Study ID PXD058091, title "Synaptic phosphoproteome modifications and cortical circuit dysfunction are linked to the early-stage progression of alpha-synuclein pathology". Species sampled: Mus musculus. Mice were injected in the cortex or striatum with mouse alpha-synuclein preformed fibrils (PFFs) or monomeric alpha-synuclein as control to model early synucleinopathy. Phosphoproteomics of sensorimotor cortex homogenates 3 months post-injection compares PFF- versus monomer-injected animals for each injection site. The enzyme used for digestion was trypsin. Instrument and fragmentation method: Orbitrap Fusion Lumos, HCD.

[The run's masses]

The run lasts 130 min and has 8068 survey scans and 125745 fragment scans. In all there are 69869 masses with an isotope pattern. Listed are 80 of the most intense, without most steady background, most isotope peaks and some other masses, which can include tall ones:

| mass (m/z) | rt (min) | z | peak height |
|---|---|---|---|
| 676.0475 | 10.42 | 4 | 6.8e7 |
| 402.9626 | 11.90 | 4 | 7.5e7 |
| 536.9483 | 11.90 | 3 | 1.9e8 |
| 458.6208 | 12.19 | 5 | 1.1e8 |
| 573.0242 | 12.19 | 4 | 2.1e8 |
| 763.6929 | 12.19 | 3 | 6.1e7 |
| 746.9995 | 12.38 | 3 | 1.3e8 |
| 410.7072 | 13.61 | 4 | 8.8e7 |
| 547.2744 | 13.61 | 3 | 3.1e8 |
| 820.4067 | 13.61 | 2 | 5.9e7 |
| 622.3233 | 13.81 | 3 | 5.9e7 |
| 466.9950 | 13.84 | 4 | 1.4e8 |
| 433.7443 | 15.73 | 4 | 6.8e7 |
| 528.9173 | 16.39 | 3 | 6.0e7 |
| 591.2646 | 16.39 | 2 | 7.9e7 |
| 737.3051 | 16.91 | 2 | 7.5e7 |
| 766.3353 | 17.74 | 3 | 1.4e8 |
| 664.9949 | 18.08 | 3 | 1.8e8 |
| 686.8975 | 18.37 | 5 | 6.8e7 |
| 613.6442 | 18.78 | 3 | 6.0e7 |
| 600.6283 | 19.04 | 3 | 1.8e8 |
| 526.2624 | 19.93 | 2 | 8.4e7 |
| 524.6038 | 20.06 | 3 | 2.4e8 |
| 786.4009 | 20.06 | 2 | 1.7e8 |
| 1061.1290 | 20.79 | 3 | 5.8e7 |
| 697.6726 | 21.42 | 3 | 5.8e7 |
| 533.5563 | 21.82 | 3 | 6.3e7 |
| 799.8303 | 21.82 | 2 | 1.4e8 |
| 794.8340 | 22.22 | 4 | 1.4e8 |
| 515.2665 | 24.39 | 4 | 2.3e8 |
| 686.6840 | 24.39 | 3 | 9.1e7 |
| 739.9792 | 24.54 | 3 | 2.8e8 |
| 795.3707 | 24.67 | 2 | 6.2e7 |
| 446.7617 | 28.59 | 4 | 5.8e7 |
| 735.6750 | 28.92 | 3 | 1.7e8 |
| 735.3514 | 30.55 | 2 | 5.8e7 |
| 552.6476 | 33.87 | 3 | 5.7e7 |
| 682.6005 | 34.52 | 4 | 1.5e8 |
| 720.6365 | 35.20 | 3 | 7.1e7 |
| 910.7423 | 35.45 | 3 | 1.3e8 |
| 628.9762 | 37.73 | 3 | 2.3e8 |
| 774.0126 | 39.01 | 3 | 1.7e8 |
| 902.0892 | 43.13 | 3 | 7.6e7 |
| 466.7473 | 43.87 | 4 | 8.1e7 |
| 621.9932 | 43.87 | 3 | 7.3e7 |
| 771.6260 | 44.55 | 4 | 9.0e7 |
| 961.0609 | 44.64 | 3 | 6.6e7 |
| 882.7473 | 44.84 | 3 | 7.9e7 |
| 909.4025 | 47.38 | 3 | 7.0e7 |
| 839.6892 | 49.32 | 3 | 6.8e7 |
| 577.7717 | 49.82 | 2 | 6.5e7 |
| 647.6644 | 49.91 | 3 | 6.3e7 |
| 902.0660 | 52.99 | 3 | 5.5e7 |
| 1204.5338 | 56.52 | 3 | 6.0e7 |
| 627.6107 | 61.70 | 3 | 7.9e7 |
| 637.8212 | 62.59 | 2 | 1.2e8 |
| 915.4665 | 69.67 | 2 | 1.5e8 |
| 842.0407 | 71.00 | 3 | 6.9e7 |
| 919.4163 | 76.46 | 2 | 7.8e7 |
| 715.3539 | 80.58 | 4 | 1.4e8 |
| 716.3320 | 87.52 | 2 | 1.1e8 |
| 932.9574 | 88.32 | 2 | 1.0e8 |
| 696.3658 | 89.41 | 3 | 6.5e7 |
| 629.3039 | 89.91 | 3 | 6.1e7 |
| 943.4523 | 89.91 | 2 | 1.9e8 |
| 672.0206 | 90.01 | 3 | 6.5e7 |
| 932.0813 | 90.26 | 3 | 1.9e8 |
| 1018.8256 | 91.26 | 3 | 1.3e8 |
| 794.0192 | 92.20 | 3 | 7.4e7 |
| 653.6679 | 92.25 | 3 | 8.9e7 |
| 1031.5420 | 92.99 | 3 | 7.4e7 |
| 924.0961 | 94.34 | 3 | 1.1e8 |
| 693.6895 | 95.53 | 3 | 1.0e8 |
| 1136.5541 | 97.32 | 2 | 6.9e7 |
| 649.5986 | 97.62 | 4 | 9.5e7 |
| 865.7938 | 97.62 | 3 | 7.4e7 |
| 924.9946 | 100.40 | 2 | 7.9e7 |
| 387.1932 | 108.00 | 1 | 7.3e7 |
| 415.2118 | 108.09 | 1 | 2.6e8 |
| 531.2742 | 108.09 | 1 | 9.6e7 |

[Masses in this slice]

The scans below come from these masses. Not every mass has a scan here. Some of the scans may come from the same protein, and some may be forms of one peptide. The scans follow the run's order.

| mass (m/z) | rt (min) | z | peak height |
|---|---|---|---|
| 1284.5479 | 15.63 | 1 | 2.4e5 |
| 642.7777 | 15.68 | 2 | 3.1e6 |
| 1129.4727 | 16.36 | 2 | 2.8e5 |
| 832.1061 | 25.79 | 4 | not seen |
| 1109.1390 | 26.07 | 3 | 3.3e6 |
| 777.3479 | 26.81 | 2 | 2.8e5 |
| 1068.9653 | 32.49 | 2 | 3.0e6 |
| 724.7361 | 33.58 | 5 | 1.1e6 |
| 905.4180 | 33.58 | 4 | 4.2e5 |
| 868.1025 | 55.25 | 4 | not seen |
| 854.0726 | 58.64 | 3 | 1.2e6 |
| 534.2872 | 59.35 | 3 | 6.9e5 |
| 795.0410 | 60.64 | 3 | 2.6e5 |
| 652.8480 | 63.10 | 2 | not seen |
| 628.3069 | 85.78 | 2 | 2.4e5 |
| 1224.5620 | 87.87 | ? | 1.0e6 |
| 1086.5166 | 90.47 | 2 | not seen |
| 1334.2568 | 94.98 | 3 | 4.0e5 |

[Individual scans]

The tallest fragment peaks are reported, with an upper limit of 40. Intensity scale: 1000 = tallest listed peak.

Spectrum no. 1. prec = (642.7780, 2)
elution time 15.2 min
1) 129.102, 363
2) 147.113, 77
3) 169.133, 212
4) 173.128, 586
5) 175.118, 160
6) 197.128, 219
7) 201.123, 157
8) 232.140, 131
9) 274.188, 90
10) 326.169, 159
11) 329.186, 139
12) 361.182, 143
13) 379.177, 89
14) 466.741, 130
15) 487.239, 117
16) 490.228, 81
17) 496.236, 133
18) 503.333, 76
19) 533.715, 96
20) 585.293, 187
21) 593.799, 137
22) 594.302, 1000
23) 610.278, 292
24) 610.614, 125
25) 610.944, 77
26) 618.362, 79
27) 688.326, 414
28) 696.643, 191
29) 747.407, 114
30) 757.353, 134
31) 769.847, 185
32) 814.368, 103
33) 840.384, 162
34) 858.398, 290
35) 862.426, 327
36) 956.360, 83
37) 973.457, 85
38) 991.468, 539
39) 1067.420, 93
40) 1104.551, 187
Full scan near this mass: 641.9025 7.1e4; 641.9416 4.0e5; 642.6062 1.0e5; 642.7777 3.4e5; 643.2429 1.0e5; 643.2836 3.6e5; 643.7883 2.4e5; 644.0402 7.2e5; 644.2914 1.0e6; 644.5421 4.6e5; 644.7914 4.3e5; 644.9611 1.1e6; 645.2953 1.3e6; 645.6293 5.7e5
Top candidate: SIQTS[+79.9663]PTEEGR
Match probability: 99%
Fragment assignments:
173.128 → a(2)
175.118 → y(1)
201.123 → b(2)
232.140 → y(2)
329.186 → b(3)
361.182 → y(3)
379.177 → y(7)-H3PO4++
490.228 → y(4)
533.715 → y(9)-H2O++
688.326 → y(6)
757.353 → y(7)-H3PO4
858.398 → y(8)-H3PO4

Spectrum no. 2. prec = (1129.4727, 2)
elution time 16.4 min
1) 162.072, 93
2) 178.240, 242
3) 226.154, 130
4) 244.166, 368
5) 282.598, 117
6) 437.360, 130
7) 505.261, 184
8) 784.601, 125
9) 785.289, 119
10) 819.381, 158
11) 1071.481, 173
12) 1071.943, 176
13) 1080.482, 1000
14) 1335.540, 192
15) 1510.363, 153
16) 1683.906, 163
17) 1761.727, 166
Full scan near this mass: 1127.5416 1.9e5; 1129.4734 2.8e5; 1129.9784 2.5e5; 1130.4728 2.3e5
Top candidate: KAQAVS[+79.9663]EEEEEEEGQSSSPK
Match probability: 85%
Fragment assignments:
226.154 → y(2)-H2O
244.166 → y(2)
505.261 → y(5)
819.381 → y(8)
1080.482 → p-H3PO4++
1335.540 → y(12)
1761.727 → y(16)-H3PO4

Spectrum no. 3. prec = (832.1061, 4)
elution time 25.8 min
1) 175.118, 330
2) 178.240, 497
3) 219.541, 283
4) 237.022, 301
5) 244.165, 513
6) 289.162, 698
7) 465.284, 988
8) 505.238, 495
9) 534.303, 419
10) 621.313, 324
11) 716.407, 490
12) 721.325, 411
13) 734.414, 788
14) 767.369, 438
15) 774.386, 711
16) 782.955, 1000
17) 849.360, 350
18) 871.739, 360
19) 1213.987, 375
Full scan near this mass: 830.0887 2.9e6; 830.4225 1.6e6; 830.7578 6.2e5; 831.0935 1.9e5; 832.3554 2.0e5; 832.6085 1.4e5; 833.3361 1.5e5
Top candidate: TKEYVSNDATQSDDEEKLQS[+79.9663]QQTDTDGGR
Match probability: 25%
Could also be: TKEYVS[+79.9663]NDATQSDDEEKLQSQQTDTDGGR - 10%; TKEYVSNDATQS[+79.9663]DDEEKLQSQQTDTDGGR - 10%; TKEY[+79.9663]VSNDATQSDDEEKLQSQQTDTDGGR - 5%
Localization is not certain.
Fragment assignments for the first candidate:
175.118 → y(1)
289.162 → y(3)
505.238 → y(5)
621.313 → b(5)
721.325 → y(7)
849.360 → y(8)

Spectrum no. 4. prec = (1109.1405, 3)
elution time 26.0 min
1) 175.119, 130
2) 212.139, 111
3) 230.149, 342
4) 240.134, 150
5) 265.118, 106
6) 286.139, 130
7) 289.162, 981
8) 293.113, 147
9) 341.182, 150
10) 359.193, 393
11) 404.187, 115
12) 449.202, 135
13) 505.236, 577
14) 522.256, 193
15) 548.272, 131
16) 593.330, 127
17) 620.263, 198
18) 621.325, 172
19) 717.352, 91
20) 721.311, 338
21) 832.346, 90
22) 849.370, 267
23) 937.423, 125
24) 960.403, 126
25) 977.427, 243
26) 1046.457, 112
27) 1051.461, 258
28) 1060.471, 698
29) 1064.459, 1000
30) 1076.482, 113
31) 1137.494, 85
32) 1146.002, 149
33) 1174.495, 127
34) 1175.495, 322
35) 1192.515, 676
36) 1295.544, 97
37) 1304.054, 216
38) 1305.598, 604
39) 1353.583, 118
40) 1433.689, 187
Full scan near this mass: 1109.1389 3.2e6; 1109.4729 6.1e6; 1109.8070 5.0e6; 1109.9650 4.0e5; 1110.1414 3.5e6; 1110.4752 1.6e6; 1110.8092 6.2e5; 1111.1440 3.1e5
Top candidate: TKEYVSNDATQS[+79.9663]DDEEKLQSQQTDTDGGR
Match probability: 55%
Could also be: TKEYVSNDAT[+79.9663]QSDDEEKLQSQQTDTDGGR - 45%
Localization is not certain.
Fragment assignments for the first candidate:
175.119 → y(1)
212.139 → b(2)-H2O
230.149 → b(2)
265.118 → EY-CO internal
289.162 → y(3)
293.113 → EY internal
341.182 → b(3)-H2O
359.193 → b(3)
404.187 → y(4)
505.236 → y(5)
522.256 → b(4)
593.330 → a(5)
620.263 → y(6)
621.325 → b(5)
717.352 → y(13)++
721.311 → y(7)
832.346 → y(8)-NH3
849.370 → y(8)
937.423 → b(8)
960.403 → y(9)-NH3
977.427 → y(9)
1046.457 → y(10)-H2O
1064.459 → y(10)
1076.482 → p-H3PO4+++
1146.002 → y(21)-H3PO4++
1175.495 → y(11)-NH3
1192.515 → y(11)
1304.054 → y(24)-H3PO4++
1305.598 → y(12)
1353.583 → b(23)++
1433.689 → y(13)

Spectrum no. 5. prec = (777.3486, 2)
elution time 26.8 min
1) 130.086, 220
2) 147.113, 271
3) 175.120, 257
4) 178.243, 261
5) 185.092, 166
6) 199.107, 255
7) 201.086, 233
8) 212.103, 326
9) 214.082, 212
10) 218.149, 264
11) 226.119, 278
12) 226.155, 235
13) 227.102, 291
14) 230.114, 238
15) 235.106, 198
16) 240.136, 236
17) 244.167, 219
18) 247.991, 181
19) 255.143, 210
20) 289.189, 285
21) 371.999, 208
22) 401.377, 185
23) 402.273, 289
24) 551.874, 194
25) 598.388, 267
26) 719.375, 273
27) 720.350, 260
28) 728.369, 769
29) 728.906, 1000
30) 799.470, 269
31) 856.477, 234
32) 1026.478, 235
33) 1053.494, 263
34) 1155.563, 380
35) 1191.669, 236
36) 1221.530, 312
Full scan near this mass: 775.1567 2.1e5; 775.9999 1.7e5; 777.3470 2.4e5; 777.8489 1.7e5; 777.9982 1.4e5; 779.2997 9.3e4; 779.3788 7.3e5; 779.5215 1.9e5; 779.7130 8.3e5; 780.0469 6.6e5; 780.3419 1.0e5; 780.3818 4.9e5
Top candidate: GATADDS[+79.9663]GGGSPVLAAK
Match probability: 95%
Fragment assignments:
130.086 → y(1)-NH3
147.113 → y(1)
212.103 → b(3)-H2O
218.149 → y(2)
230.114 → b(3)
289.189 → y(3)
402.273 → y(4)
598.388 → y(6)
728.369 → p-H3PO4++
799.470 → y(9)
856.477 → y(10)
1155.563 → y(13)-H3PO4

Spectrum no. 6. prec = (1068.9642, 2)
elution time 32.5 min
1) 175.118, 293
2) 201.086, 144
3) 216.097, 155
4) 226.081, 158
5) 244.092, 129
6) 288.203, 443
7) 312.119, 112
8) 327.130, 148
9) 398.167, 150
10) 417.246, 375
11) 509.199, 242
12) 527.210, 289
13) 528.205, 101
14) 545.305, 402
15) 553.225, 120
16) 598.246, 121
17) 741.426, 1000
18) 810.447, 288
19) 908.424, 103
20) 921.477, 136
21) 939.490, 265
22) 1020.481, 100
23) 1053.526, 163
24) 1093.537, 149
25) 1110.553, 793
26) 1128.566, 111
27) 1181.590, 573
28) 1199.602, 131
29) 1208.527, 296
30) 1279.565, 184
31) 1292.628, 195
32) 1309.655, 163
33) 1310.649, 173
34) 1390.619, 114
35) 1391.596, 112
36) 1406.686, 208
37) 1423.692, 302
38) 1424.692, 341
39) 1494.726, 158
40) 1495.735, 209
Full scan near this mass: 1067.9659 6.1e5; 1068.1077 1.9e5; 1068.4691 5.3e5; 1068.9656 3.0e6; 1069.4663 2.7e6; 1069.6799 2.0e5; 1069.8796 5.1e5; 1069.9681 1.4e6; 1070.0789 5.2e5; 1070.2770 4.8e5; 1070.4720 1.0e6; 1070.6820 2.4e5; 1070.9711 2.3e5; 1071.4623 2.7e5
Top candidate: EAENTANQAGNES[+79.9663]PVQELR
Match probability: 99%
Fragment assignments:
175.118 → y(1)
201.086 → b(2)
216.097 → NT internal
226.081 → EN-H2O internal
244.092 → EN internal
288.203 → y(2)
312.119 → b(3)-H2O
417.246 → y(3)
527.210 → b(5)-H2O
545.305 → y(4)
598.246 → b(6)-H2O
741.426 → y(6)
810.447 → y(7)-H3PO4
908.424 → y(7)
939.490 → y(8)-H3PO4
1053.526 → y(9)-H3PO4
1110.553 → y(10)-H3PO4
1181.590 → y(11)-H3PO4
1208.527 → y(10)
1279.565 → y(11)
1309.655 → y(12)-H3PO4
1310.649 → y(12)-H3PO4 iso1
1390.619 → y(12)-NH3
1423.692 → y(13)-H3PO4
1424.692 → y(13)-H3PO4 iso1
1494.726 → y(14)-H3PO4
1495.735 → y(14)-H3PO4 iso1

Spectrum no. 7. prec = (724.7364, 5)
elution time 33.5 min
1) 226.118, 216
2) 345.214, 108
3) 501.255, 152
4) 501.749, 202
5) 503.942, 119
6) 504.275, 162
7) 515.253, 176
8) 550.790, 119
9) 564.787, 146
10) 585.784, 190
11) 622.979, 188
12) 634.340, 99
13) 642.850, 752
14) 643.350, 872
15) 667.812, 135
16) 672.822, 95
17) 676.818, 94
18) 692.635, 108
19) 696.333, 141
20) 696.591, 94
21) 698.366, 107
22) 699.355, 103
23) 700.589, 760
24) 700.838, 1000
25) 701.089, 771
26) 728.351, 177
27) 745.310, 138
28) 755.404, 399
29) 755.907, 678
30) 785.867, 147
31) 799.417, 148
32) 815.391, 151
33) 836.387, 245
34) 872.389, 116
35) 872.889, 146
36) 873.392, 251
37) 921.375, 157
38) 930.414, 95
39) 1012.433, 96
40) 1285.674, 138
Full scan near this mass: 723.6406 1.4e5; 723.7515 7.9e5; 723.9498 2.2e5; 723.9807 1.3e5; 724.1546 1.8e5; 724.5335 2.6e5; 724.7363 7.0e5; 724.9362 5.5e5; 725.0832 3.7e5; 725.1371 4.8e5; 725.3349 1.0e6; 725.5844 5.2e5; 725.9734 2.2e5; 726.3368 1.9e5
Top candidate: KQHSDPVC[+57.0215]PSHAGAGY[+79.9663]SYSPQPSRPGSLGTSPTK with an M+1 precursor
Match probability: 25%
Could also be: KQHSDPVC[+57.0215]PSHAGAGYSY[+79.9663]SPQPSRPGSLGTSPTK with an M+1 precursor - 15%; KQHSDPVC[+57.0215]PSHAGAGYSYS[+79.9663]PQPSRPGSLGTSPTK with an M+1 precursor - 10%
Localization is not certain.
Fragment assignments for the first candidate:
345.214 → y(3)
503.942 → y(15)+++
504.275 → y(15)+++ iso1
634.340 → y(13)-NH3++
642.850 → y(13)++
643.350 → y(13)++ iso1
672.822 → b(12)++
698.366 → y(14)-NH3++
755.404 → y(15)++
755.907 → y(15)++ iso1
921.375 → b(17)-H2O++

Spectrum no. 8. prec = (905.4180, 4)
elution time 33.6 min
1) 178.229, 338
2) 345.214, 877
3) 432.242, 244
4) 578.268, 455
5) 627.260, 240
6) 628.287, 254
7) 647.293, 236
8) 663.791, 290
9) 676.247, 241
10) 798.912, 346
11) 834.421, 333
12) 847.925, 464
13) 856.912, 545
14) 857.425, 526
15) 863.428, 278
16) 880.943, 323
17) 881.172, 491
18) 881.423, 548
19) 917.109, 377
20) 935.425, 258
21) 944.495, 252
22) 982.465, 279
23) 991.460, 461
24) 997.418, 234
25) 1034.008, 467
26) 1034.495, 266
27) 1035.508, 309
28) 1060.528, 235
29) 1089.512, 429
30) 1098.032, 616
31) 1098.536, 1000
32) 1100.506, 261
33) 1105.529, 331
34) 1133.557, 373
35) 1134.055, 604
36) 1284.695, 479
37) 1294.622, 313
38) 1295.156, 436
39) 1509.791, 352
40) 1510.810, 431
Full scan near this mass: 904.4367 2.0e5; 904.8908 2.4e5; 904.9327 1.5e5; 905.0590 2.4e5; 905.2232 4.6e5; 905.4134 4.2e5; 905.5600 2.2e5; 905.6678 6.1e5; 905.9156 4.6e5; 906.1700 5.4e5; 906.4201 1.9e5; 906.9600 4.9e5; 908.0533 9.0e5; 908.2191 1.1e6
Top candidate: KQHS[+79.9663]DPVC[+57.0215]PSHAGAGYSYSPQPSRPGSLGTSPTK
Match probability: 85%
Fragment assignments:
345.214 → y(3)
432.242 → y(4)
578.268 → b(5)-H3PO4
628.287 → b(11)-H3PO4++
663.791 → b(12)-H3PO4++
676.247 → b(5)
798.912 → y(16)++
944.495 → y(10)
1034.008 → y(20)++
1060.528 → y(21)-H2O++
1089.512 → y(22)-NH3++
1098.032 → y(22)++
1098.536 → y(22)++ iso1
1133.557 → y(23)++
1134.055 → y(23)++ iso1
1284.695 → y(13)
1509.791 → y(15)

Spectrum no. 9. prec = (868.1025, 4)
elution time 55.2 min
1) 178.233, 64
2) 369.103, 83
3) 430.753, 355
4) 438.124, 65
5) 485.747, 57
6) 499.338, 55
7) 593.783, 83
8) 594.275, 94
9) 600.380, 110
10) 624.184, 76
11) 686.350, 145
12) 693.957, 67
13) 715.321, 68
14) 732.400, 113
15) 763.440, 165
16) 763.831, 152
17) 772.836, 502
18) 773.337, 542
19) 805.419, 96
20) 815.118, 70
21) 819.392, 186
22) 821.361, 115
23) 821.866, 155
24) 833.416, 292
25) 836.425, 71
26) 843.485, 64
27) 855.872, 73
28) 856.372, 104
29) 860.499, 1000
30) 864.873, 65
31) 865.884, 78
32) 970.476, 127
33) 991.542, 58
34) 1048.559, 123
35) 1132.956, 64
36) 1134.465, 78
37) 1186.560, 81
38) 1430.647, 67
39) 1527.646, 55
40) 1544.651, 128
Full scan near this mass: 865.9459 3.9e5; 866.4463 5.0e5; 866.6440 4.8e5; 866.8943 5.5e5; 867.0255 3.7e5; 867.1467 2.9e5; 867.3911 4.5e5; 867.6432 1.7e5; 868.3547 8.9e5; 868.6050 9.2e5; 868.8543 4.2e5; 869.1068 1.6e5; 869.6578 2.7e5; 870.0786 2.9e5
Top candidate: SVRDEVFHTDQDDPS[+79.9663]SS[+79.9663]DDEGMPYTRPVK
Match probability: 40%
Could also be: SVRDEVFHTDQDDPSS[+79.9663]S[+79.9663]DDEGMPYTRPVK - 30%; SVRDEVFHTDQDDPS[+79.9663]S[+79.9663]SDDEGMPYTRPVK - 30%
Localization is not certain.
Fragment assignments for the first candidate:
430.753 → y(7)++
485.747 → b(8)++
499.338 → y(4)
593.783 → b(10)++
600.380 → y(5)
686.350 → b(6)
715.321 → b(12)++
763.440 → y(6)
763.831 → b(13)-H2O++
772.836 → b(13)++
773.337 → b(13)++ iso1
805.419 → a(7)
821.361 → b(14)++
821.866 → b(14)++ iso1
833.416 → b(7)
843.485 → y(7)-NH3
855.872 → b(15)-H3PO4++
856.372 → b(15)-H3PO4++ iso1
860.499 → y(7)
970.476 → b(8)
991.542 → y(8)
1048.559 → y(9)
1186.560 → b(10)
1527.646 → b(13)-NH3
1544.651 → b(13)

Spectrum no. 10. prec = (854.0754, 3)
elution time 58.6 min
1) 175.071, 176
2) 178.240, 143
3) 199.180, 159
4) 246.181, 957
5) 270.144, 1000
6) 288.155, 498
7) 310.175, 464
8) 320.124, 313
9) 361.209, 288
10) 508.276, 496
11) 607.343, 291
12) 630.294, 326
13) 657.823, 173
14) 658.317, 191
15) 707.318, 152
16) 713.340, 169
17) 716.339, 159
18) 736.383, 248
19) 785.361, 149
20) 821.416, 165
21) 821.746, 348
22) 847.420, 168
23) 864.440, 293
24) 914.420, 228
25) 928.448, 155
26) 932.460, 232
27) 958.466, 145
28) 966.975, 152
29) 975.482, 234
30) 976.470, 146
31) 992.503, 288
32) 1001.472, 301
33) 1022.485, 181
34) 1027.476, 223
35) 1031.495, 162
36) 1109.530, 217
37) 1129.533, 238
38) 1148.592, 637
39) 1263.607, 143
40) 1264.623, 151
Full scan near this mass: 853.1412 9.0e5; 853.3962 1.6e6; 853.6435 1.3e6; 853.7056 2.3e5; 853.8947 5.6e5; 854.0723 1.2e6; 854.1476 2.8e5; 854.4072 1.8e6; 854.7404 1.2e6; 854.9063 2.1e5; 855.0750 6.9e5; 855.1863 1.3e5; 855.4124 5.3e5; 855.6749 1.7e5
Top candidate: SSILESPKKC[+57.0215]S[+79.9663]N[+0.9840]GVQQEVFDVK
Match probability: 90%
Fragment assignments:
175.071 → b(2)
246.181 → y(2)
270.144 → b(3)-H2O
288.155 → b(3)
361.209 → y(3)
508.276 → y(4)
607.343 → y(5)
657.823 → b(12)-H3PO4++
736.383 → y(6)
821.416 → p-H3PO4+++
821.746 → p-H3PO4+++ iso1
847.420 → y(7)-NH3
864.440 → y(7)
928.448 → b(17)-H3PO4++
966.975 → y(17)-H3PO4++
975.482 → y(8)-NH3
992.503 → y(8)
1031.495 → y(18)-H3PO4++
1148.592 → y(10)
1263.607 → y(11)

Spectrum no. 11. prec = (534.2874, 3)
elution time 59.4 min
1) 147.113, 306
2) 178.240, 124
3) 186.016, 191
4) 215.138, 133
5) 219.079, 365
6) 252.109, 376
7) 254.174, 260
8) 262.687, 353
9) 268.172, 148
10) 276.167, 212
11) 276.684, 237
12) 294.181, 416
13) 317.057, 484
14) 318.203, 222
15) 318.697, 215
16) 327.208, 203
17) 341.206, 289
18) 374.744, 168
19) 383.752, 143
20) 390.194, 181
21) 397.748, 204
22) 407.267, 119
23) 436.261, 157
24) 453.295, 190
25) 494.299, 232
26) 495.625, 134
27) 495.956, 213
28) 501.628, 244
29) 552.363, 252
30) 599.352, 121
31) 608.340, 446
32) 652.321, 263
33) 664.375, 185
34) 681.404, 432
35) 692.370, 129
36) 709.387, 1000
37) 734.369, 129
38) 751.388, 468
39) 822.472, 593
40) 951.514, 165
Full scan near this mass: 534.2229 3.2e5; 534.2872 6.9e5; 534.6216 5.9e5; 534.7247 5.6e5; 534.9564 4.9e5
Top candidate: KRVS[+79.9663]VELTNSLFK
Match probability: 99%
Fragment assignments:
147.113 → y(1)
215.138 → LT internal
276.684 → b(5)-H3PO4++
294.181 → y(2)
341.206 → b(6)-H3PO4++
390.194 → b(6)++
397.748 → b(7)-H3PO4++
407.267 → y(3)
453.295 → b(4)-H3PO4
494.299 → y(4)
501.628 → p-H3PO4+++
552.363 → b(5)-H3PO4
608.340 → y(5)
681.404 → b(6)-H3PO4
709.387 → y(6)
822.472 → y(7)
951.514 → y(8)

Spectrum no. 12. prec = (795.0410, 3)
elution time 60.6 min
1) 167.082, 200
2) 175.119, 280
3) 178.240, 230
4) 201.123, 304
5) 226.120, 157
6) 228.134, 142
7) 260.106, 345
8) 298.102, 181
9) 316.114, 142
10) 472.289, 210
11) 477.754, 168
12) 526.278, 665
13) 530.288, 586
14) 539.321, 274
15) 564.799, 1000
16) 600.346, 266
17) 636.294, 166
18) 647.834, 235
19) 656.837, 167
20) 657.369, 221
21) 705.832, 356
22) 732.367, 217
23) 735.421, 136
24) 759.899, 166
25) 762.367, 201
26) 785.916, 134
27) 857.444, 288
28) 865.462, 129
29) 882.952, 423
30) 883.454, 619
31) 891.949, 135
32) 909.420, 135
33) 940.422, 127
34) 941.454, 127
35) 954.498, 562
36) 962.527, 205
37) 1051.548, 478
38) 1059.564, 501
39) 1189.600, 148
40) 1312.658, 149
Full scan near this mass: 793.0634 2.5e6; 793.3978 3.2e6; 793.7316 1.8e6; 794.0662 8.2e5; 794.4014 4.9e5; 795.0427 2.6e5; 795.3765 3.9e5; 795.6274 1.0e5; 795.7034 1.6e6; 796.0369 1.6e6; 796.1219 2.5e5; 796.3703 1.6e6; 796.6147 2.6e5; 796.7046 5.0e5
Top candidate: VC[+57.0215]VGS[+79.9663]PPGPGLGSSPPGAEGAPSLR
Match probability: 50%
Could also be: VC[+57.0215]VGSPPGPGLGSS[+79.9663]PPGAEGAPSLR - 30%; VC[+57.0215]VGSPPGPGLGS[+79.9663]SPPGAEGAPSLR - 10%
Localization is not certain.
Fragment assignments for the first candidate:
175.119 → y(1)
226.120 → PGA internal
228.134 → y(4)-NH3++
260.106 → b(2)
472.289 → y(4)
477.754 → y(10)++
526.278 → y(11)++
600.346 → y(6)
857.444 → y(9)
954.498 → y(10)
1051.548 → y(11)

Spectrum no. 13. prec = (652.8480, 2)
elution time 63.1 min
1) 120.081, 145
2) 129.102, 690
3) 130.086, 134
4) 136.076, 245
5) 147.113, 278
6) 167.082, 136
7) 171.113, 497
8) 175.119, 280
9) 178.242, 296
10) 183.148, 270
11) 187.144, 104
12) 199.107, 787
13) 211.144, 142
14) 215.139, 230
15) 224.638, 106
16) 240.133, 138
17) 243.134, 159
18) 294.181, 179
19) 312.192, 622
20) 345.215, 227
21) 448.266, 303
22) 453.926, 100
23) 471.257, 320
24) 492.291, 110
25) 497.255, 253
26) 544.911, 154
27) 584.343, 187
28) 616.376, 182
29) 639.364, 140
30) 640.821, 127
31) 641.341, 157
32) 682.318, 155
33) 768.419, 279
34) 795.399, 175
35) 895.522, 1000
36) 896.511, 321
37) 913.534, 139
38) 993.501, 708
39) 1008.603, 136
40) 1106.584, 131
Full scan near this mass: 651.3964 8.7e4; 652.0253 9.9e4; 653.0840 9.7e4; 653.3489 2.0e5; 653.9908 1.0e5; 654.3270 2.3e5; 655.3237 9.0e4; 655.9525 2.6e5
Top candidate: TPLPTIIGS[+79.9663]PTK
Match probability: 99%
Fragment assignments:
129.102 → y(1)-H2O
130.086 → y(1)-NH3
147.113 → y(1)
171.113 → a(2)
183.148 → PL-CO internal
187.144 → TI-CO internal
199.107 → b(2)
211.144 → PL internal
215.139 → TI internal
294.181 → b(3)-H2O
312.192 → b(3)
345.215 → y(3)
448.266 → y(9)-H3PO4++
471.257 → y(5)-H3PO4
497.255 → y(9)++
584.343 → y(6)-H3PO4
682.318 → y(6)
795.399 → y(7)
895.522 → y(9)-H3PO4
993.501 → y(9)
1008.603 → y(10)-H3PO4
1106.584 → y(10)

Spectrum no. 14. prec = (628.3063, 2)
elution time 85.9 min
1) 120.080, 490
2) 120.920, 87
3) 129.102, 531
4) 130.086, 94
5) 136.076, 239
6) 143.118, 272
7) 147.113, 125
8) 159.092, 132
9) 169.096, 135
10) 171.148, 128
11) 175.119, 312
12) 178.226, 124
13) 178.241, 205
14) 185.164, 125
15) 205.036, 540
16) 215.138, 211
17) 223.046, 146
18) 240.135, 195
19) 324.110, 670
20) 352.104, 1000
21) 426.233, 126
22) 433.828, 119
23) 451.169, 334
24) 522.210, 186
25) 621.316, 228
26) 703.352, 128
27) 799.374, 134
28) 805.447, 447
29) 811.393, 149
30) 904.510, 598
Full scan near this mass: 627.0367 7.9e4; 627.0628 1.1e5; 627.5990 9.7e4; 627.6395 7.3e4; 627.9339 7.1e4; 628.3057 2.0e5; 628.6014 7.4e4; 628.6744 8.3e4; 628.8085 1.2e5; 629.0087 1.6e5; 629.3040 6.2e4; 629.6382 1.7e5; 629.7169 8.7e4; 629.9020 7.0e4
Top candidate: unassigned

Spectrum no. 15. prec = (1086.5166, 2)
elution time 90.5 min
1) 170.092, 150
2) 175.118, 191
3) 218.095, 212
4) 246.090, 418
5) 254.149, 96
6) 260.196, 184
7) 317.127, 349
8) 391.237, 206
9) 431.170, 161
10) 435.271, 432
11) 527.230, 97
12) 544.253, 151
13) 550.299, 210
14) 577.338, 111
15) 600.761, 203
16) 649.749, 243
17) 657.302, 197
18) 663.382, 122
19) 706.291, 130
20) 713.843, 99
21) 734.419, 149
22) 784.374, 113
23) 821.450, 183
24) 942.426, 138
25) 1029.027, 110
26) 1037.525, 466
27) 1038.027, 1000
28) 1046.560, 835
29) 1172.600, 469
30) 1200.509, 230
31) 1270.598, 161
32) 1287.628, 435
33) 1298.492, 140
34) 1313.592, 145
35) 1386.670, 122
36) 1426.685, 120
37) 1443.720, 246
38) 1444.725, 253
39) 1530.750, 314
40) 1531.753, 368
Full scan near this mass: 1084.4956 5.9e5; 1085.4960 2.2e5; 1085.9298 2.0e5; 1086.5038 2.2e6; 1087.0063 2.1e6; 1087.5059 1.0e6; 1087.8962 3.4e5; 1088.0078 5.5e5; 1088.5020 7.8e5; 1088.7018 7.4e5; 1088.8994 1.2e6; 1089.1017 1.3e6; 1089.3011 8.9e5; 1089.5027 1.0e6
Top candidate: S[+79.9663]NSGRELTDEEILASVMIK
Match probability: 80%
Could also be: SNS[+79.9663]GRELTDEEILASVMIK - 5%
Localization is not certain.
Fragment assignments for the first candidate:
260.196 → y(2)
391.237 → y(3)
577.338 → y(5)
600.761 → b(11)-H3PO4++
649.749 → b(11)++
657.302 → b(12)-H3PO4++
706.291 → b(12)++
713.843 → b(13)-H3PO4++
942.426 → b(9)-H3PO4
1037.525 → p-H3PO4++
1038.027 → p-H3PO4++ iso1
1200.509 → b(11)-H3PO4
1298.492 → b(11)
1313.592 → b(12)-H3PO4
1426.685 → b(13)-H3PO4

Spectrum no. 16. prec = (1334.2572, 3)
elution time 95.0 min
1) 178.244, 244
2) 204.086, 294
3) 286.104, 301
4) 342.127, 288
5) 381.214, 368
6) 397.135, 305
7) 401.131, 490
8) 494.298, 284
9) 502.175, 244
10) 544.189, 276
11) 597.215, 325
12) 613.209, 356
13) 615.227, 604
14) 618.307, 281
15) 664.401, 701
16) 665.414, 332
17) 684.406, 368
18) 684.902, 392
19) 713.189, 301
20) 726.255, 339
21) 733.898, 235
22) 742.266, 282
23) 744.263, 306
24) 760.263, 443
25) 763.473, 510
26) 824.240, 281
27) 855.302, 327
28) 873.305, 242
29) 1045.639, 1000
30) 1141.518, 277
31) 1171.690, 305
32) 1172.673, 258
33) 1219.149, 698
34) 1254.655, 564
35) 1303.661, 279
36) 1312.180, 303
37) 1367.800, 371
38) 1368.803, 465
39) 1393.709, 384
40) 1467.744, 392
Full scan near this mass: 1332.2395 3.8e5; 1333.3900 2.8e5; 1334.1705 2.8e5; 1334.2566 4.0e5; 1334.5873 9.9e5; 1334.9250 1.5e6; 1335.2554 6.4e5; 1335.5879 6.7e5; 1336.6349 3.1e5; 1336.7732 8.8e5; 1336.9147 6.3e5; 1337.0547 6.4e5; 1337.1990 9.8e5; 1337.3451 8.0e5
Top candidate: [+42.0106]-ASES[+79.9663]DTEEFYDAPEDVHLGTGYPVGS[+79.9663]PGKVGLLSFK
Match probability: 60%
Could also be: [+42.0106]-AS[+79.9663]ESDTEEFYDAPEDVHLGTGYPVGS[+79.9663]PGKVGLLSFK - 20%; [+42.0106]-ASESDT[+79.9663]EEFYDAPEDVHLGTGYPVGS[+79.9663]PGKVGLLSFK - 10%
Localization is not certain.
Fragment assignments for the first candidate:
342.127 → PED internal
381.214 → y(3)
494.298 → y(4)
615.227 → b(6)-H3PO4
664.401 → y(6)
684.406 → y(14)-H3PO4++
684.902 → y(14)-H3PO4++ iso1
744.263 → b(7)-H3PO4
763.473 → y(7)
824.240 → b(7)-H2O
873.305 → b(8)-H3PO4
1045.639 → y(10)
1171.690 → y(12)-H3PO4
1367.800 → y(14)-H3PO4
1368.803 → y(14)-H3PO4 iso1

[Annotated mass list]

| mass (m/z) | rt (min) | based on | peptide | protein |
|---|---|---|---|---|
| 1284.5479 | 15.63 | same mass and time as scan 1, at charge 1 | SIQTS[+79.9663]PTEEGR | Fmn2 |
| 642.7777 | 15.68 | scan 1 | SIQTS[+79.9663]PTEEGR | Fmn2 |
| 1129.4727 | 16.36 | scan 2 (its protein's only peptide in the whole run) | KAQAVS[+79.9663]EEEEEEEGQSSSPK | Ddx24 (rests on one peptide) |
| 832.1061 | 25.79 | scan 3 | TKEYVSNDATQSDDEEKLQS[+79.9663]QQTDTDGGR (only a guess) | Wdr44, if the peptide is right |
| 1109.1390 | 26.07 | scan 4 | TKEYVSNDATQS[+79.9663]DDEEKLQSQQTDTDGGR (site uncertain) | Wdr44 |
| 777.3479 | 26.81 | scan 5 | GATADDS[+79.9663]GGGSPVLAAK | Fmn2 |
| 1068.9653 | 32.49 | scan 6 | EAENTANQAGNES[+79.9663]PVQELR | Wdr44 |
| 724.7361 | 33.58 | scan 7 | KQHSDPVC[+57.0215]PSHAGAGY[+79.9663]SYSPQPSRPGSLGTSPTK with an M+1 precursor (only a guess) | Ulk2, if the peptide is right |
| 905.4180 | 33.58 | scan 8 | KQHS[+79.9663]DPVC[+57.0215]PSHAGAGYSYSPQPSRPGSLGTSPTK | Ulk2 |
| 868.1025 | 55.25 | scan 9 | SVRDEVFHTDQDDPS[+79.9663]SS[+79.9663]DDEGMPYTRPVK (site uncertain) | Wdr44 |
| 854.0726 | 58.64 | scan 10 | SSILESPKKC[+57.0215]S[+79.9663]N[+0.9840]GVQQEVFDVK | Fmn2 |
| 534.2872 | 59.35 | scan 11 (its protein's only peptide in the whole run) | KRVS[+79.9663]VELTNSLFK | Jup (rests on one peptide) |
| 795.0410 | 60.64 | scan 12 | VC[+57.0215]VGS[+79.9663]PPGPGLGSSPPGAEGAPSLR (site uncertain) | Ulk2 |
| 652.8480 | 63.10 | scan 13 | TPLPTIIGS[+79.9663]PTK | Ulk2 |
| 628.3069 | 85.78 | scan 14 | no label | - |
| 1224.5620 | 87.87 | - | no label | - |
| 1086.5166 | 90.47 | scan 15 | S[+79.9663]NSGRELTDEEILASVMIK (site uncertain) | Wdr44 |
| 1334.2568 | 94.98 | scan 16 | [+42.0106]-ASES[+79.9663]DTEEFYDAPEDVHLGTGYPVGS[+79.9663]PGKVGLLSFK (site uncertain) | Wdr44 |

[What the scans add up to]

- Scans 1, 5 and 10: 3 peptides of Formin-2 (Fmn2, Q9JL04). These scans cover residues 483-499, 624-645 and 720-730 of its 1578 residues.
- Scans 4, 6, 9, 15 and 16: 5 peptides of WD repeat-containing protein 44 (Wdr44, Q6NVE8). These scans cover residues 2-56, 344-362, 394-422 and 458-486 of its 915 residues. Scan 3 may belong here too.
- Scans 8, 12 and 13: 3 peptides of Serine/threonine-protein kinase ULK2 (Ulk2, Q9QY01). These scans cover residues 544-577, 592-603 and 768-792 of its 1037 residues. Scan 7 may belong here too.